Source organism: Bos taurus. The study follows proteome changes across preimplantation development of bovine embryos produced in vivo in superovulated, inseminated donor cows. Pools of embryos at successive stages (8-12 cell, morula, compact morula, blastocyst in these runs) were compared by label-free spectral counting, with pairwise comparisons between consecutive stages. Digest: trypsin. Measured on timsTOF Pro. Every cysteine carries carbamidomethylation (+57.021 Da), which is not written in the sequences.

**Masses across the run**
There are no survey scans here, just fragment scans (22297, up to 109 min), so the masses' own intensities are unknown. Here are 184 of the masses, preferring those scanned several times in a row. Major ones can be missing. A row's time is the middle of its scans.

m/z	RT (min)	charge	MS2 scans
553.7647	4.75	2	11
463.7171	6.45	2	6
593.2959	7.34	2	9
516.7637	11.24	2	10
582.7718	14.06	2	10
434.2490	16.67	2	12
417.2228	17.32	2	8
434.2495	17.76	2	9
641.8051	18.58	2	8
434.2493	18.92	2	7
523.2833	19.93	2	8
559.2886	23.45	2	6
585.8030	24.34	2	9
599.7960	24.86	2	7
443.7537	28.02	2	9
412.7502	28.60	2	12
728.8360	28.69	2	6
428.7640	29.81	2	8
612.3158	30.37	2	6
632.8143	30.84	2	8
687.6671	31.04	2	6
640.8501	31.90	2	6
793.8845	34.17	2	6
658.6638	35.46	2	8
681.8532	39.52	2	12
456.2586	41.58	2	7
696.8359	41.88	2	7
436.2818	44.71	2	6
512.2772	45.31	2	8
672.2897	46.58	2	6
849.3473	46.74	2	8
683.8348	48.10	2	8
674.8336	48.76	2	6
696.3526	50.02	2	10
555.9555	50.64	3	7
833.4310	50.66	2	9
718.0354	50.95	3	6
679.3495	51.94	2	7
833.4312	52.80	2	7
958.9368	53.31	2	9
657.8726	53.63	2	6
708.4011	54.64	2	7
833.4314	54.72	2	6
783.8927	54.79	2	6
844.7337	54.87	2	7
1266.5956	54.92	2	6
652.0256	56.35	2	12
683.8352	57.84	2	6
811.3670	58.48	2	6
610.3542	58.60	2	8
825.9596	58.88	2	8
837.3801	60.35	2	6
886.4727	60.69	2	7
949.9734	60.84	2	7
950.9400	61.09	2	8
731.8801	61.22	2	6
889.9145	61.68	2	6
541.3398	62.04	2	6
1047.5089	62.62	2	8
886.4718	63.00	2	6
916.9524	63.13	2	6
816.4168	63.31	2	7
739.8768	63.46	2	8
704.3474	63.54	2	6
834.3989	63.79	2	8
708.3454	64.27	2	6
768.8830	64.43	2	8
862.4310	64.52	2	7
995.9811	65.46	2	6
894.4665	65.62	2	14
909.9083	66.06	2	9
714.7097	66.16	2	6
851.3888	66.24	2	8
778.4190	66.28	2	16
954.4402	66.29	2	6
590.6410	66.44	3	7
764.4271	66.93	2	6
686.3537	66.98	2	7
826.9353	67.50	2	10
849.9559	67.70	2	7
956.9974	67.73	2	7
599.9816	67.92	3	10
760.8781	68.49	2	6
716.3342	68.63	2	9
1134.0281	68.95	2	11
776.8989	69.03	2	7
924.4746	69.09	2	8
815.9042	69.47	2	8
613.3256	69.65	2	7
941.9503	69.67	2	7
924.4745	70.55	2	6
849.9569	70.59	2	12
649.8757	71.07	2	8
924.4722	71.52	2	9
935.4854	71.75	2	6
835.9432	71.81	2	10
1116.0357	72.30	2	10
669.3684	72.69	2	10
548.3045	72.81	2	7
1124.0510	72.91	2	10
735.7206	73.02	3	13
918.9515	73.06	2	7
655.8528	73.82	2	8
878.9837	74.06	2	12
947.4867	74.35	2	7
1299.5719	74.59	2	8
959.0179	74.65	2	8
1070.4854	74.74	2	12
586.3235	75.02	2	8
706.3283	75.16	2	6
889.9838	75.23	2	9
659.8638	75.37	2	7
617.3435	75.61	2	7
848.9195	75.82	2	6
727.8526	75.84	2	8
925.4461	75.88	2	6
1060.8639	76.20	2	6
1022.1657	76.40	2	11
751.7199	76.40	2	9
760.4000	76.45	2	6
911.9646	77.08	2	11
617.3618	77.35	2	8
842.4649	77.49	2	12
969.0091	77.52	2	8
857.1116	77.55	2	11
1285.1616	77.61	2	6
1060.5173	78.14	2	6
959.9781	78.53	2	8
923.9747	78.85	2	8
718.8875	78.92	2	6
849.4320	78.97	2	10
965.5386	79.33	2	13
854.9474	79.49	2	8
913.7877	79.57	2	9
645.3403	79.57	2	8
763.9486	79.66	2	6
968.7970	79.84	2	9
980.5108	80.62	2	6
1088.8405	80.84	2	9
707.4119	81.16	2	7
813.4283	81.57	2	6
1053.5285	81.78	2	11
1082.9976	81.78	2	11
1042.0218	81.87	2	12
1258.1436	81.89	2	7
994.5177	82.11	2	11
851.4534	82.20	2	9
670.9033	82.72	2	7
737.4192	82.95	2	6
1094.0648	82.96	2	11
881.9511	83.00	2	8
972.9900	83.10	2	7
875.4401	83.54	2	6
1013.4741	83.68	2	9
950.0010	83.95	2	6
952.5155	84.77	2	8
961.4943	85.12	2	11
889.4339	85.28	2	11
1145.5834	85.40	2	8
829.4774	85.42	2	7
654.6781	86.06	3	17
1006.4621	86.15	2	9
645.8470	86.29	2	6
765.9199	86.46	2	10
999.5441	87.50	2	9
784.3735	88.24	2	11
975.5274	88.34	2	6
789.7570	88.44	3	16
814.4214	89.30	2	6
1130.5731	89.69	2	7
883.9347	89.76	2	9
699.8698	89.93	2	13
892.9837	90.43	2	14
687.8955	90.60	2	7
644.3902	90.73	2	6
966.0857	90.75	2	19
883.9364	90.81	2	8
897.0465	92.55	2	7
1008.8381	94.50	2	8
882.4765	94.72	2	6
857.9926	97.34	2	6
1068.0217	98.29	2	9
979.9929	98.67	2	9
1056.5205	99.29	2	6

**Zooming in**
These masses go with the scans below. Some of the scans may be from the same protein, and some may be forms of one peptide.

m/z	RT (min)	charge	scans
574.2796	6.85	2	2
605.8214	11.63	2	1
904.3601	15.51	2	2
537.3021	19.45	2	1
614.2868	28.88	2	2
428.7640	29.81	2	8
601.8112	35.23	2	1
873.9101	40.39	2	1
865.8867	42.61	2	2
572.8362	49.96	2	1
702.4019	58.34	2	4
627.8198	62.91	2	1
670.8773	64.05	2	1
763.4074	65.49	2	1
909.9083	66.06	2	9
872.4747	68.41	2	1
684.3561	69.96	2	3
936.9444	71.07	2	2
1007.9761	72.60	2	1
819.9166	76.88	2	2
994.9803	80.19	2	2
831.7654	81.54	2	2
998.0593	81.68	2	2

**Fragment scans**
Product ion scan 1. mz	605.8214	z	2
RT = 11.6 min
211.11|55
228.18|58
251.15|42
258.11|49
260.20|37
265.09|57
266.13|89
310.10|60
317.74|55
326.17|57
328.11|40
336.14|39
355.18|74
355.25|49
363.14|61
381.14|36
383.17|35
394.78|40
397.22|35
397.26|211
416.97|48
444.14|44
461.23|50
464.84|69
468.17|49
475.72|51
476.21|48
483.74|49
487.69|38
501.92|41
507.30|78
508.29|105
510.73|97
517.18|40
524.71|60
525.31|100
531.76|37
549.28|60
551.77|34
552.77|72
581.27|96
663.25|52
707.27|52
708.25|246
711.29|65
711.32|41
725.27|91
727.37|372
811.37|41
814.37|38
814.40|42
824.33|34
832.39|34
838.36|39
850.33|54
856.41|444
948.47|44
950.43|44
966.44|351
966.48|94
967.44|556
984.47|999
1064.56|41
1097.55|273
Peaks accounted for: y_2 at 260.20, y_6-H2O²⁺ at 355.18, y_3 at 397.26, y_8-H2O²⁺ at 483.74, y_4-H2O at 507.30, y_4-NH3 at 508.29, y_4 at 525.31, y_9²⁺ at 549.28, y_6 at 727.37, b_7 at 814.40, y_7 at 856.41, y_8-NH3 at 967.44, y_8 at 984.47, y_9 at 1097.55
Leading candidate: LIQESDQHLK
Estimated probability: 99%

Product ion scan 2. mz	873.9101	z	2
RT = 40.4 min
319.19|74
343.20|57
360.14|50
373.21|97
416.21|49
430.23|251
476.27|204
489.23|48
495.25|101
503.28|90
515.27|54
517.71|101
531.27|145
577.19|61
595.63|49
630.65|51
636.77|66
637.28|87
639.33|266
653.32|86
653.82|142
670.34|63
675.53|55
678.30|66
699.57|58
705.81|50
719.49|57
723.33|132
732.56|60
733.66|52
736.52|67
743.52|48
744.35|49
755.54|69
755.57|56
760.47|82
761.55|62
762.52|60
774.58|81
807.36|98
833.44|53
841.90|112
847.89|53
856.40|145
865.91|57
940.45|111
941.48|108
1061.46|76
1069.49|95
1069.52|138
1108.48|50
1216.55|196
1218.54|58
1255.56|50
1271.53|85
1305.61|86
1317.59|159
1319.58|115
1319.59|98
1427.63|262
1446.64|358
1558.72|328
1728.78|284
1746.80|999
Peaks accounted for: int(TIQ) at 343.20, b_4 at 430.23, y_4 at 476.27, b_5 at 531.27, y_5 at 639.33, b_6 at 678.30, y_12²⁺ at 723.33, b_7 at 807.36, precursor-CH4SO²⁺ at 841.90, y_8 at 940.45, y_9 at 1069.52, b_10 at 1108.48, y_10 at 1216.55, b_11 at 1271.53, y_11 at 1317.59, y_12-H2O at 1427.63, y_13 at 1558.72, precursor at 1746.80
Leading candidate: STIQTM[Oxidation]ESDVYTEVK
Estimated probability: 99%

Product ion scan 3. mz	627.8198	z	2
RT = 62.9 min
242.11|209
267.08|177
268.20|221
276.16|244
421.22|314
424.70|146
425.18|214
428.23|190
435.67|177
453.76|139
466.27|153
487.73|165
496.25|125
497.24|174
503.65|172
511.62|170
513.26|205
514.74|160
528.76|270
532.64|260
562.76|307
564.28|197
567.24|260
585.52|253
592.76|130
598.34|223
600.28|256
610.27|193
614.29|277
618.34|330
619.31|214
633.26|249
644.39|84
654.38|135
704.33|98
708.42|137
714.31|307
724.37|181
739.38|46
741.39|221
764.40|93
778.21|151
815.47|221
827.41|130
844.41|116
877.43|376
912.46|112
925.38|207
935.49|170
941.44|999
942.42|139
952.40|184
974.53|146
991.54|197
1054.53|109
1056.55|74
Peaks accounted for: y_2 at 276.16, y_10-NH3²⁺ at 562.76, y_5 at 567.24, precursor-NH3²⁺ at 619.31, y_6 at 714.31, y_8 at 941.44, y_9 at 1054.53
Leading candidate: LSINLFM[Oxidation]GSEK
Estimated probability: 99%

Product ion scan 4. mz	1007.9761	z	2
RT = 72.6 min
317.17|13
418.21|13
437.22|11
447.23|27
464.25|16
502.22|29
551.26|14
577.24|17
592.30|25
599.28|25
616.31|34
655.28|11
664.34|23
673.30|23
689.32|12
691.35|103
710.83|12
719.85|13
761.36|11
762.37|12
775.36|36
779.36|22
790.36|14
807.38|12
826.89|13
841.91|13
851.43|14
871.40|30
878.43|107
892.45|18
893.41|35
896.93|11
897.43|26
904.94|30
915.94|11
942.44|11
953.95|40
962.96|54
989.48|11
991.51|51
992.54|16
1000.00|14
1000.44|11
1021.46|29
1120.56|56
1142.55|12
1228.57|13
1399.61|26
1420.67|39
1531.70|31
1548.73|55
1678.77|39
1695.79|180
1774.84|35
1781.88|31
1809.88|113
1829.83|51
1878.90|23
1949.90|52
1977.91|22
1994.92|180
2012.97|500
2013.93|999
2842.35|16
Peaks accounted for: y_5 at 447.23, b_6-NH3 at 599.28, b_6 at 616.31, y_7 at 691.35, y_17²⁺ at 841.91, b_9-NH3 at 871.40, y_9 at 893.41, y_12 at 1228.57, y_14 at 1399.61, y_18 at 1829.83
Leading candidate: GQM[Oxidation]LGLGNTSFSDPFTGGGR
Estimated probability: 90%

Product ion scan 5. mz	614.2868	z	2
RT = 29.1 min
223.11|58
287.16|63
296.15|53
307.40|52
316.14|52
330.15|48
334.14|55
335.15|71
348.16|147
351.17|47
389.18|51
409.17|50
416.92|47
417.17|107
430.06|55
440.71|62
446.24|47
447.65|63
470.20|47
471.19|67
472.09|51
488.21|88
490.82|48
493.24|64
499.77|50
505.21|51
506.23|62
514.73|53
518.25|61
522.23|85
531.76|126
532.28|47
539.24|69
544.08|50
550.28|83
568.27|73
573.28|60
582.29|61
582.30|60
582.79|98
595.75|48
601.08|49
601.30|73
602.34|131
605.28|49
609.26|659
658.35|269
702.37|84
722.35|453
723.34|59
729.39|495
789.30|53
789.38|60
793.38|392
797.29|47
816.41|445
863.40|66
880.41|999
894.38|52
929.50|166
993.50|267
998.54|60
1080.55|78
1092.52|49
Peaks accounted for: b_3-H2O at 330.15, b_3 at 348.16, b_4-H2O at 417.17, y_8²⁺ at 440.71, b_5-H2O at 488.21, y_4-NH3 at 505.21, b_5 at 506.23, y_4 at 522.23, y_10-H2O²⁺ at 531.76, precursor-CH4SO²⁺ at 582.29, b_6-H2O at 601.30, precursor-H2O²⁺ at 605.28, y_5 at 609.26, y_6-CH4SO at 658.35, y_6 at 722.35, y_7-CH4SO at 729.39, y_7 at 793.38, y_8-CH4SO at 816.41, y_8-NH3 at 863.40, y_8 at 880.41, y_9-CH4SO at 929.50, y_9 at 993.50, y_10 at 1080.55
Leading candidate: M[Oxidation]SLSALSEM[Oxidation]AR
Estimated probability: 99%

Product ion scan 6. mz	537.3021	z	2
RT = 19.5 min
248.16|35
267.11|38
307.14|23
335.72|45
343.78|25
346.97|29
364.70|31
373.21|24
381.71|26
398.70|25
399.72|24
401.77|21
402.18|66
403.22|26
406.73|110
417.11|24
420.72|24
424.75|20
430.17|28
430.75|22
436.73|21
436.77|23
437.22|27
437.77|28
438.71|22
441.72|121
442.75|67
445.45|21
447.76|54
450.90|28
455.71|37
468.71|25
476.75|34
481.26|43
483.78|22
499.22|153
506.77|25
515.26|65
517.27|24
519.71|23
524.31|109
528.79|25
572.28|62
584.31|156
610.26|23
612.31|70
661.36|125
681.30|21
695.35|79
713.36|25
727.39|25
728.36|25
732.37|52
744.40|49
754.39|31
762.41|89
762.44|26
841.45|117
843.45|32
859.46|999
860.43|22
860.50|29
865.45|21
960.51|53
Peaks accounted for: b_4 at 373.21, b_8²⁺ at 399.72, y_8-H2O at 841.45, y_8 at 859.46, y_9 at 960.51
Leading candidate: LTTGKEPATR
Estimated probability: 95%

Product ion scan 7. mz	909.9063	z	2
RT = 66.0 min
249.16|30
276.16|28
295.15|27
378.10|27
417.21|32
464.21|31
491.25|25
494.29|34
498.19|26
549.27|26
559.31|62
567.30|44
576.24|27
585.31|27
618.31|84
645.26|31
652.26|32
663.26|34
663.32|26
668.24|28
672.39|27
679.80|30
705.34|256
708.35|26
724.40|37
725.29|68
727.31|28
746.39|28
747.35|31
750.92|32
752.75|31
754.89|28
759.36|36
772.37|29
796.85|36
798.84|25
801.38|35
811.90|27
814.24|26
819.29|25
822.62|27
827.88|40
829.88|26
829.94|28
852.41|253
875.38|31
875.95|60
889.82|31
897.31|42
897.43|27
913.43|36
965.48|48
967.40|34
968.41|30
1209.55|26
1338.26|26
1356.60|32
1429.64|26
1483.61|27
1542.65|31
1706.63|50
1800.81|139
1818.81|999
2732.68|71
Peaks accounted for: a_2 at 249.16, y_2 at 276.16, int(DM[Oxidation]D) at 378.10, y_5 at 618.31, y_6 at 705.34, b_6 at 725.29, y_12-H2O²⁺ at 727.31, y_7 at 852.41, y_8 at 965.48, b_8 at 967.40, y_10 at 1209.55, y_11 at 1356.60, y_13 at 1542.65, precursor at 1818.81
Leading candidate: YLADM[Oxidation]DELFSQVDEK
Estimated probability: 99%

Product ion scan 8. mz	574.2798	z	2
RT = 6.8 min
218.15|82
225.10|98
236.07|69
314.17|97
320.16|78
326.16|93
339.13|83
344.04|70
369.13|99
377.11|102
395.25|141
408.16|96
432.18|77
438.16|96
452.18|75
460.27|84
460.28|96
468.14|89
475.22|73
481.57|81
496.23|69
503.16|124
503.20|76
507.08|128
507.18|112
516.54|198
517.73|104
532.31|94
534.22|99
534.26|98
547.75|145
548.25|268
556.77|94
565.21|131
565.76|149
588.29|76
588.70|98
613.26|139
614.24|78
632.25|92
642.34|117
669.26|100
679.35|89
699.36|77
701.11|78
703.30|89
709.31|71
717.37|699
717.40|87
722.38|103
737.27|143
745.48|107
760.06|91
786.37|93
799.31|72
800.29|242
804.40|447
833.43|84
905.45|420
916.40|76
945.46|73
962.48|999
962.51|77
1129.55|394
Peaks accounted for: y_2 at 218.15, b_3-H2O at 225.10, y_4 at 460.28, precursor-NH3²⁺ at 565.76, y_6-H2O at 642.34, y_7-H2O at 699.36, y_7 at 717.37, b_9-H2O at 799.31, b_9-NH3 at 800.29, y_8 at 804.40, y_9 at 905.45, y_10-NH3 at 945.46, y_10 at 962.48
Leading candidate: GQGTSGEAEIAK
Estimated probability: 99%

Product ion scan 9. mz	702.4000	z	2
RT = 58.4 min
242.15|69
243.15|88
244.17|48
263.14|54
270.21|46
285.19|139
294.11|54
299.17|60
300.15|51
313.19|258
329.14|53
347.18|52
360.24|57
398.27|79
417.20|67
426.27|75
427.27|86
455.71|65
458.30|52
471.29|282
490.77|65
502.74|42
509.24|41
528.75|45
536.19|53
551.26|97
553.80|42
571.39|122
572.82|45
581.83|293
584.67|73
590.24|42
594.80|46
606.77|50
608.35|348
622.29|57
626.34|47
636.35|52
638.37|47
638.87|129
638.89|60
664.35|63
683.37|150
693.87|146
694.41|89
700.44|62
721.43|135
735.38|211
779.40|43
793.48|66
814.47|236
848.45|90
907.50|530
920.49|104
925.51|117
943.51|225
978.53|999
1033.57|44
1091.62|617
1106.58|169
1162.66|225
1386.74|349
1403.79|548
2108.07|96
Peaks accounted for: b_3 at 242.15, y_2 at 244.17, a_4 at 285.19, int(IAD) at 300.15, b_4 at 313.19, a_5 at 398.27, b_5 at 426.27, y_5 at 471.29, y_12-H2O²⁺ at 572.82, y_12²⁺ at 581.83, y_6 at 608.35, y_13²⁺ at 638.37, b_8 at 683.37, y_7 at 721.43, y_9 at 907.50, y_10 at 978.53, y_11 at 1091.62, y_12 at 1162.66, precursor at 1403.79
Leading candidate: GAIAIADAIHGGLPK
Estimated probability: 99%

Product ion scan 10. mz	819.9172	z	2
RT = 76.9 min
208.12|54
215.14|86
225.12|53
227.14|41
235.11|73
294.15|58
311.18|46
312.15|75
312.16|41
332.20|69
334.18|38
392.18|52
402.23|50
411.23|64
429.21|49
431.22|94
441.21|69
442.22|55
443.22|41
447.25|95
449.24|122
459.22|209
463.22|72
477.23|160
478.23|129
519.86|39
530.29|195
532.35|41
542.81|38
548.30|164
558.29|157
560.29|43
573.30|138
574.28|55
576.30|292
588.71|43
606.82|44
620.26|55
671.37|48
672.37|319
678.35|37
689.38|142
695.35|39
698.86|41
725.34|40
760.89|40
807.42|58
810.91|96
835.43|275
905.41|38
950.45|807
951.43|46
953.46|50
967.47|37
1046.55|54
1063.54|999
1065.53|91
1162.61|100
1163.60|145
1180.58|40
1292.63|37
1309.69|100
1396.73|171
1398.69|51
Peaks accounted for: a_2 at 215.14, b_2-H2O at 225.12, y_2-NH3 at 227.14, int(SF) at 235.11, b_3-H2O at 312.15, int(SFV) at 334.18, int(LDY) at 392.18, a_4 at 449.24, b_4-H2O at 459.22, b_4 at 477.23, b_5-H2O at 558.29, y_5 at 573.30, b_5 at 576.30, b_6-H2O at 671.37, y_6 at 672.37, b_6 at 689.38, y_12²⁺ at 698.86, precursor-H2O²⁺ at 810.91, y_7 at 835.43, y_8 at 950.45, b_8 at 967.47, y_9 at 1063.54, y_10 at 1162.61, b_10 at 1180.58, y_11-NH3 at 1292.63, y_11 at 1309.69, y_12 at 1396.73
Leading candidate: ELSFVLDYVNQSPK
Estimated probability: 99%

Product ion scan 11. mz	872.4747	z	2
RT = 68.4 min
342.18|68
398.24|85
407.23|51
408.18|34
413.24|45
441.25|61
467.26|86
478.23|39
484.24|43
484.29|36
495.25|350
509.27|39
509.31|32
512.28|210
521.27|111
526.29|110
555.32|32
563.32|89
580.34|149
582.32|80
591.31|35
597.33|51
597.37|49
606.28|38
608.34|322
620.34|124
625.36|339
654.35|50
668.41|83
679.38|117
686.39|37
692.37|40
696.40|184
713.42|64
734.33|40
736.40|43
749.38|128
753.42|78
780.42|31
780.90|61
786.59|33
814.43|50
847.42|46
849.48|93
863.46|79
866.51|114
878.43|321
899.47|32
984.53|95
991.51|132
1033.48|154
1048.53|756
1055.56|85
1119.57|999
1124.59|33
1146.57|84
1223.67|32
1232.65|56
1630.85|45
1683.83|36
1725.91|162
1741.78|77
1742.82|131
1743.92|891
Peaks accounted for: int(NNI) at 342.18, b_4 at 398.24, y_3 at 407.23, a_5 at 484.29, b_5-NH3 at 495.25, b_5 at 512.28, y_4 at 521.27, a_6 at 597.37, b_6-NH3 at 608.34, y_5 at 620.34, b_6 at 625.36, a_7 at 668.41, b_7-NH3 at 679.38, b_7 at 696.40, b_8-NH3 at 736.40, y_6 at 749.38, b_8 at 753.42, y_14²⁺ at 780.42, y_7-CH4SO at 814.43, b_9-NH3 at 849.48, precursor-H2O²⁺ at 863.46, b_9 at 866.51, y_7 at 878.43, y_9-CH4SO at 984.53, y_8 at 991.51, y_9 at 1048.53, y_10 at 1119.57, b_11 at 1124.59, b_12 at 1223.67, y_11 at 1232.65, y_15 at 1630.85, precursor at 1743.92
Leading candidate: LAVNNIAGIEEVNM[Oxidation]IK
Estimated probability: 90%

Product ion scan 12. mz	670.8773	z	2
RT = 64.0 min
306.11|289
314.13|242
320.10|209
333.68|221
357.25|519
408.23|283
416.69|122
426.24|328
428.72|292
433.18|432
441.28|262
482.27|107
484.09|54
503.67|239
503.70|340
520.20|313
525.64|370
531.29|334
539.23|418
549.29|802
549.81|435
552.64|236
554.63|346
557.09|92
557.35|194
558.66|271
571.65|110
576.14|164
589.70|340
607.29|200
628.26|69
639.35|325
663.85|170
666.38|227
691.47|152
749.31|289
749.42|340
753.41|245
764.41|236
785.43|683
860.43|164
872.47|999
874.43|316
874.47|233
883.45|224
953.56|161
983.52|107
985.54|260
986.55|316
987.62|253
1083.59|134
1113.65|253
Peaks accounted for: y_3 at 357.25, y_7 at 785.43, y_8 at 872.47, y_9 at 985.54
Leading candidate: INQLSELADPLK
Estimated probability: 90%

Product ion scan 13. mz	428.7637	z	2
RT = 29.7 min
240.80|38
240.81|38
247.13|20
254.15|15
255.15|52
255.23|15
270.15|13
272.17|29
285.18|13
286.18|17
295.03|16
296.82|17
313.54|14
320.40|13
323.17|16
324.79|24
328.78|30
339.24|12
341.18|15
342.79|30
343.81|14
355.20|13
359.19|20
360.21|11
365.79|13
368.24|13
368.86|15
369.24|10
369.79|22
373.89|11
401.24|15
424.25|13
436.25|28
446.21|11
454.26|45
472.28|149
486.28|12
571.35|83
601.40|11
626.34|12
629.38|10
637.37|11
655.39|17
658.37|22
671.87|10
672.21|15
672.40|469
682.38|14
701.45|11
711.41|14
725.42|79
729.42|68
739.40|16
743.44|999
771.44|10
Peaks accounted for: b_3 at 286.18, y_3-H2O at 355.20, y_4 at 472.28, y_5 at 571.35, y_6 at 672.40, y_7-H2O at 725.42, y_7 at 743.44
Leading candidate: LATVVPEK
Estimated probability: 90%

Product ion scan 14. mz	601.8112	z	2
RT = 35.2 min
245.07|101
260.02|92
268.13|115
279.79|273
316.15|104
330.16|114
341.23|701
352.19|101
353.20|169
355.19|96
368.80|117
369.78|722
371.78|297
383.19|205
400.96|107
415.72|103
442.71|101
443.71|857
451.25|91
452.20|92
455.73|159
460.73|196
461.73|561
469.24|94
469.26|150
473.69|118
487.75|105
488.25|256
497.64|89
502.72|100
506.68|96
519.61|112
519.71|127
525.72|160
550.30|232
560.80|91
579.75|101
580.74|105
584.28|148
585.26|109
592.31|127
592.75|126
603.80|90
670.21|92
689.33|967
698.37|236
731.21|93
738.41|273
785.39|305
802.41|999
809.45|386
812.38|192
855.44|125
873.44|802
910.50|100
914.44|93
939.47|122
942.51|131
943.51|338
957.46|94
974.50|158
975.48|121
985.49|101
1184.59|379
Peaks accounted for: b_3 at 330.16, b_4-H2O at 383.19, y_9²⁺ at 487.75, y_4 at 488.25, y_5-NH3 at 585.26, y_6 at 689.33, y_7-CH4SO at 738.41, y_7-NH3 at 785.39, y_7 at 802.41, y_8-CH4SO at 809.45, y_8-H2O at 855.44, y_8 at 873.44, y_9-NH3 at 957.46, y_9 at 974.50
Leading candidate: DLTALSNM[Oxidation]PPK
Estimated probability: 90%

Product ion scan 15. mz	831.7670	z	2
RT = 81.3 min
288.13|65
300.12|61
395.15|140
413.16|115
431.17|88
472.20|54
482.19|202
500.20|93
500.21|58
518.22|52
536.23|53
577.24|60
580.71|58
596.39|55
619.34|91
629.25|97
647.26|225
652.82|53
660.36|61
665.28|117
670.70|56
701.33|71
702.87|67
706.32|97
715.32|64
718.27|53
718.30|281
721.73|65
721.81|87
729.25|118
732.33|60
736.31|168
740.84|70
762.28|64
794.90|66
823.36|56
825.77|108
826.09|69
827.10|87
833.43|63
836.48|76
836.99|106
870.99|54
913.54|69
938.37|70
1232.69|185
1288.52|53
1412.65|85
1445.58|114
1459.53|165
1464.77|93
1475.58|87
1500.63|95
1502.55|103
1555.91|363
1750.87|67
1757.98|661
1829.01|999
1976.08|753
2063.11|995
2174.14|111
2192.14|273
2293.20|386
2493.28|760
Peaks accounted for: nothing assigned
Leading candidate: unidentified

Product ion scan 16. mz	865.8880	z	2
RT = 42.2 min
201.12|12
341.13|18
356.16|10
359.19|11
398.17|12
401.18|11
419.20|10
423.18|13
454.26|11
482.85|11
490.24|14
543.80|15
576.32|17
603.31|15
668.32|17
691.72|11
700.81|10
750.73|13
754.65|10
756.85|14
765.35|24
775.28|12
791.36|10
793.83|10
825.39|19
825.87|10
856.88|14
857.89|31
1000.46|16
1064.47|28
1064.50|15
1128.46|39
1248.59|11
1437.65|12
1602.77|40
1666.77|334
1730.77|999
Peaks accounted for: b_4-H2O at 401.18, b_4 at 419.20, y_3 at 423.18, b_5 at 490.24, b_6 at 603.31, y_13²⁺ at 756.85, y_6 at 765.35, y_14-H2O²⁺ at 791.36, precursor-H2O²⁺ at 856.88, y_9-CH4SO at 1064.47, y_9 at 1128.46, y_11-CH4SO at 1248.59, b_13 at 1437.65, precursor at 1730.77
Leading candidate: MSLSALSEM[Oxidation]ARDEM[Oxidation]K
Estimated probability: 90%

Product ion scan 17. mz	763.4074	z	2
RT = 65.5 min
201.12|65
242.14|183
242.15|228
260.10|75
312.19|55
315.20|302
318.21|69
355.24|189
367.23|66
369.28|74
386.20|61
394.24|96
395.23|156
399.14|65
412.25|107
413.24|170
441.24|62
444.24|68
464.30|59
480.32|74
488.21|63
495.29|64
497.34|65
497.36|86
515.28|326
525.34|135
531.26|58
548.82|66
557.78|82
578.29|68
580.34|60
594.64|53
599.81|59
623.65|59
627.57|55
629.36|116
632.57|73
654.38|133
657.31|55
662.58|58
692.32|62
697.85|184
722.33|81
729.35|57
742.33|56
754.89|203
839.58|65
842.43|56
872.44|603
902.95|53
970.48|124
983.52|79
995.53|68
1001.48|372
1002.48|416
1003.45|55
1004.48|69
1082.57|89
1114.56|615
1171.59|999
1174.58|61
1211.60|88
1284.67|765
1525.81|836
Peaks accounted for: y_2-NH3 at 201.12, b_2 at 242.15, y_3 at 315.20, b_3 at 355.24, b_4-H2O at 394.24, b_4-NH3 at 395.23, b_4 at 412.25, int(LGIE) at 413.24, y_4 at 444.24, a_5 at 497.34, y_5 at 515.28, b_5 at 525.34, y_10²⁺ at 557.78, b_6 at 654.38, y_13-H2O²⁺ at 697.85, precursor-NH3²⁺ at 754.89, y_8 at 872.44, y_9 at 1001.48, y_9 13C at 1002.48, b_10 at 1082.57, y_10 at 1114.56, y_11 at 1171.59, b_11 at 1211.60, y_12 at 1284.67, precursor at 1525.81
Leading candidate: LQLGIEEDLAEPAK
Estimated probability: 99%

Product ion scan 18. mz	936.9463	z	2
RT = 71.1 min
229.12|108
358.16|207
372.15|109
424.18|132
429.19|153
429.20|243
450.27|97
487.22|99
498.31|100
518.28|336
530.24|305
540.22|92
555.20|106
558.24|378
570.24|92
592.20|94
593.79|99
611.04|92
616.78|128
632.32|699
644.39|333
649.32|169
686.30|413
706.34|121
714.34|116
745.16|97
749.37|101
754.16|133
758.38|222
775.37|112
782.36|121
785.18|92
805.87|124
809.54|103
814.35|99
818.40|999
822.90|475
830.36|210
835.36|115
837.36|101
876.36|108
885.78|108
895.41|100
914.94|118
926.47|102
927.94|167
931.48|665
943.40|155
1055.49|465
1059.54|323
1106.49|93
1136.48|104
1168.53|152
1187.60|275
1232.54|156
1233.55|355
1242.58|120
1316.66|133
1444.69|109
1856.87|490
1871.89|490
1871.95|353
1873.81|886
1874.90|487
Peaks accounted for: b_2 at 229.12, b_3 at 358.16, b_4 at 429.20, y_4 at 518.28, a_5 at 530.24, b_5-H2O at 540.22, b_5 at 558.24, y_5 at 632.32, y_10-H2O²⁺ at 649.32, b_6 at 686.30, y_11-NH3²⁺ at 714.34, y_12-H2O²⁺ at 749.37, y_12²⁺ at 758.38, b_7 at 814.35, y_6 at 818.40, y_13²⁺ at 822.90, precursor-H2O²⁺ at 927.94, y_7 at 931.48, b_9 at 1055.49, y_8 at 1059.54, y_9 at 1187.60, y_11 at 1444.69
Leading candidate: DLEAEQQQLWNEELK
Estimated probability: 99%

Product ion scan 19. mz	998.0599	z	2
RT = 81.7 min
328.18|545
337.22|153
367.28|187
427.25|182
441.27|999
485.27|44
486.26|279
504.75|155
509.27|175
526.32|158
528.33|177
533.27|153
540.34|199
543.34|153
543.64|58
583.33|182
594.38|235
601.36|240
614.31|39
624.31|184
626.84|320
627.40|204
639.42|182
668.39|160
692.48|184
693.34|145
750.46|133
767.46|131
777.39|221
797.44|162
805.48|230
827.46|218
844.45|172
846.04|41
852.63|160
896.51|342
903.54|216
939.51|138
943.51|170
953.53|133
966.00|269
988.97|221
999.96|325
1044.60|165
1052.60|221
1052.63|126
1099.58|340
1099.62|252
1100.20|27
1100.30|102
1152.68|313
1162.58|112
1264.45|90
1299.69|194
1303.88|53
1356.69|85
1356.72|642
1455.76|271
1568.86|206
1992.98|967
Peaks accounted for: b_3 at 328.18, b_4 at 427.25, int(DLVI) at 441.27, b_5 at 540.34, y_6 at 601.36, b_8 at 767.46, y_8 at 844.45, b_9 at 896.51, y_19-H2O²⁺ at 939.51, y_9 at 943.51, b_10 at 953.53, b_11 at 1052.60, y_11 at 1099.62, y_13 at 1299.69, y_14 at 1356.72, y_15 at 1455.76, y_16 at 1568.86
Leading candidate: VDLVIVGAEGVVENGGIINK
Estimated probability: 99%

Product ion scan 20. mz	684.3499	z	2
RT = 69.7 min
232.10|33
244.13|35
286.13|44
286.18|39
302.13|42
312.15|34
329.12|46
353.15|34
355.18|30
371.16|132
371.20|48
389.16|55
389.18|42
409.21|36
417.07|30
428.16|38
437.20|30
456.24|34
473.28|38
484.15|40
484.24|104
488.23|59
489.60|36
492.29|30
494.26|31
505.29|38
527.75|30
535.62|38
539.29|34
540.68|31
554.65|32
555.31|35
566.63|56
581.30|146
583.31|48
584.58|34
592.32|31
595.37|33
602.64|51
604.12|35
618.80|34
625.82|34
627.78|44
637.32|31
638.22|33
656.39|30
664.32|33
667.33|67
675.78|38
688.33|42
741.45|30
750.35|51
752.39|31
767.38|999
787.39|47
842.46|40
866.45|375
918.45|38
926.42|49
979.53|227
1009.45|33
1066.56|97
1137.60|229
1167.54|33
Peaks accounted for: b_3 at 302.13, b_4-H2O at 371.16, b_4 at 389.16, b_5-H2O at 484.24, y_5 at 581.30, b_6-H2O at 583.31, y_6-NH3 at 750.35, y_6 at 767.38, b_7 at 787.39, y_7 at 866.45, y_8 at 979.53, y_9 at 1066.56, y_10 at 1137.60
Leading candidate: TEASLVWFTSAR
Estimated probability: 99%

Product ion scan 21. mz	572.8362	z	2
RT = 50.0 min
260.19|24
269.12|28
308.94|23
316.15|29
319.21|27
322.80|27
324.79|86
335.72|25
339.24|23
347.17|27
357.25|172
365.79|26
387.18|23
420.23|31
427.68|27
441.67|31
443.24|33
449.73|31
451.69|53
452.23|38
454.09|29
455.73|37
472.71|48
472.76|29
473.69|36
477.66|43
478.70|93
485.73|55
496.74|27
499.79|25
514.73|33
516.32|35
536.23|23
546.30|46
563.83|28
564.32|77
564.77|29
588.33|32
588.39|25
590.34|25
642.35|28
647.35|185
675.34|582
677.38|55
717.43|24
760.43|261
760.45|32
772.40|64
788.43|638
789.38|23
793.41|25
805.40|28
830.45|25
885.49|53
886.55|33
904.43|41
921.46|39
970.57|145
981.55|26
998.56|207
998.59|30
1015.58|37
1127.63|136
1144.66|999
Peaks accounted for: y_2 at 260.19, y_3-H2O at 339.24, y_3 at 357.25, b_7²⁺ at 443.24, b_8²⁺ at 499.79, b_4 at 546.30, precursor-H2O²⁺ at 563.83, precursor-NH3²⁺ at 564.32, a_5 at 647.35, b_5 at 675.34, a_6 at 760.43, b_6 at 788.43, a_8 at 970.57, b_8 at 998.56, precursor at 1144.66
Leading candidate: LERFEIPIK
Estimated probability: 99%

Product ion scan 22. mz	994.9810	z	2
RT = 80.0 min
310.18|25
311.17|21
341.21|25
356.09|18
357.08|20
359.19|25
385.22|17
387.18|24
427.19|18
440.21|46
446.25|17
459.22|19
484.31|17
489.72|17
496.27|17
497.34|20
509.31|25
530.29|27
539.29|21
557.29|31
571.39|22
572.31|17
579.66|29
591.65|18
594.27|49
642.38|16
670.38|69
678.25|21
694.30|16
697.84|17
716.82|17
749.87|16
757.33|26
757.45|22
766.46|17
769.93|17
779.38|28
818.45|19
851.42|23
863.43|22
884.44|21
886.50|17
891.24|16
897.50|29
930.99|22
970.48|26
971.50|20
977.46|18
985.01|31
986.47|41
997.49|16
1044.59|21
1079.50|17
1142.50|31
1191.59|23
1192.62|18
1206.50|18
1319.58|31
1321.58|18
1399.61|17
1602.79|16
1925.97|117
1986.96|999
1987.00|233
Peaks accounted for: y_2 at 310.18, a_4 at 359.19, b_4 at 387.18, b_6-H2O at 539.29, b_6 at 557.29, y_4 at 594.27, a_7 at 642.38, b_7 at 670.38, y_14²⁺ at 851.42, b_9 at 897.50, precursor-NH3²⁺ at 986.47, b_10 at 1044.59, y_9-CH4SO at 1142.50, b_11 at 1191.59, y_9 at 1206.50, y_10 at 1319.58, y_13 at 1602.79
Leading candidate: ASEVGLLLNFM[Oxidation]GFHM[Oxidation]YK
Estimated probability: 99%

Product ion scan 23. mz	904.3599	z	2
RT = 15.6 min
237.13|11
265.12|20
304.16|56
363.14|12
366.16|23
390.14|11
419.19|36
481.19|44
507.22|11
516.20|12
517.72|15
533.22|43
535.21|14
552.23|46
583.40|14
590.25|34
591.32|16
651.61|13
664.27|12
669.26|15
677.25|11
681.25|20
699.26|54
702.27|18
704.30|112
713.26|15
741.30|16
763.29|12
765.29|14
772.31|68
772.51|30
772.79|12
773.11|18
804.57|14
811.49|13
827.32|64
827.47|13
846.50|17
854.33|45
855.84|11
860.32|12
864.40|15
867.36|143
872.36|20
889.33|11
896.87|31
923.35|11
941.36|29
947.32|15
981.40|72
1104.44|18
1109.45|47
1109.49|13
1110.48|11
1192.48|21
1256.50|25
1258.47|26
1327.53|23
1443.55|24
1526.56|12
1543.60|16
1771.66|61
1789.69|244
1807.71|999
Peaks accounted for: a_2 at 237.13, b_2 at 265.12, y_2 at 304.16, b_3 at 366.16, y_3 at 419.19, b_4 at 481.19, y_4-NH3 at 516.20, y_4 at 533.22, b_5 at 552.23, y_5 at 590.25, y_11²⁺ at 664.27, b_6-H2O at 681.25, b_6 at 699.26, y_6 at 704.30, y_12-NH3²⁺ at 713.26, y_13-H2O²⁺ at 763.29, y_13²⁺ at 772.31, b_7 at 827.32, y_7 at 867.36, precursor-CH4SO²⁺ at 872.36, b_8-H2O at 923.35, b_8 at 941.36, y_8 at 981.40, b_9 at 1104.44, y_9 at 1109.45, y_10 at 1256.50, b_11-NH3 at 1258.47, y_11 at 1327.53, y_13-NH3 at 1526.56, y_13 at 1543.60, precursor at 1807.71
Leading candidate: TYTDAM[Oxidation]QNYNGNDER
Estimated probability: 99%

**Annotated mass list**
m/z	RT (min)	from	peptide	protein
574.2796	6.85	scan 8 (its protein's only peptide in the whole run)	GQGTSGEAEIAK	DPPA4 (rests on one peptide)
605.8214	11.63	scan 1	LIQESDQHLK	TCERG1
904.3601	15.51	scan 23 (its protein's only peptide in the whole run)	TYTDAM[Oxidation]QNYNGNDER	TSPAN7 (rests on one peptide)
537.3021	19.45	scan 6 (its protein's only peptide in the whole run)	LTTGKEPATR	PLA2G2A (rests on one peptide)
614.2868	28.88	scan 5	M[Oxidation]SLSALSEM[Oxidation]AR	NLRP5
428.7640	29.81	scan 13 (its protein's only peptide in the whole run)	LATVVPEK	SLAMF9 (rests on one peptide)
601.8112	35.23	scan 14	DLTALSNM[Oxidation]PPK	ANPEP
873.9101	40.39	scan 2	STIQTM[Oxidation]ESDVYTEVK	CKAP4
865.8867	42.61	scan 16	MSLSALSEM[Oxidation]ARDEM[Oxidation]K	NLRP5
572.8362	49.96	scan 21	LERFEIPIK	ACSL4
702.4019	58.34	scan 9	GAIAIADAIHGGLPK	RANGAP1
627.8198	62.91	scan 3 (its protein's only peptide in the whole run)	LSINLFM[Oxidation]GSEK	VPS35L (rests on one peptide)
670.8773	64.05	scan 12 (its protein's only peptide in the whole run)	INQLSELADPLK	SMC6 (rests on one peptide)
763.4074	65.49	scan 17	LQLGIEEDLAEPAK	USP48
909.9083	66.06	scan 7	YLADM[Oxidation]DELFSQVDEK	STUB1
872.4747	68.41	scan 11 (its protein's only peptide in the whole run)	LAVNNIAGIEEVNM[Oxidation]IK	BTF3L4 (rests on one peptide)
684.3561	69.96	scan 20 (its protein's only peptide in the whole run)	TEASLVWFTSAR	POLG2 (rests on one peptide)
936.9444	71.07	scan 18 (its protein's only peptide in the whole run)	DLEAEQQQLWNEELK	NDC80 (rests on one peptide)
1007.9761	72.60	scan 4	GQM[Oxidation]LGLGNTSFSDPFTGGGR	PLAA
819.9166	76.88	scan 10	ELSFVLDYVNQSPK	WDR75
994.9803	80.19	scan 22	ASEVGLLLNFM[Oxidation]GFHM[Oxidation]YK	AGT
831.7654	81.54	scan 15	unknown	-
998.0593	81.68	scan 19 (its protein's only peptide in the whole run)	VDLVIVGAEGVVENGGIINK	EIF2B1 (rests on one peptide)

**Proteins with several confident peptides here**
- Scans 5 and 16: 2 peptides of NACHT, LRR and PYD domains-containing protein 5 (NLRP5, Q647I9). These scans cover residues 82-96 of its 1098 residues.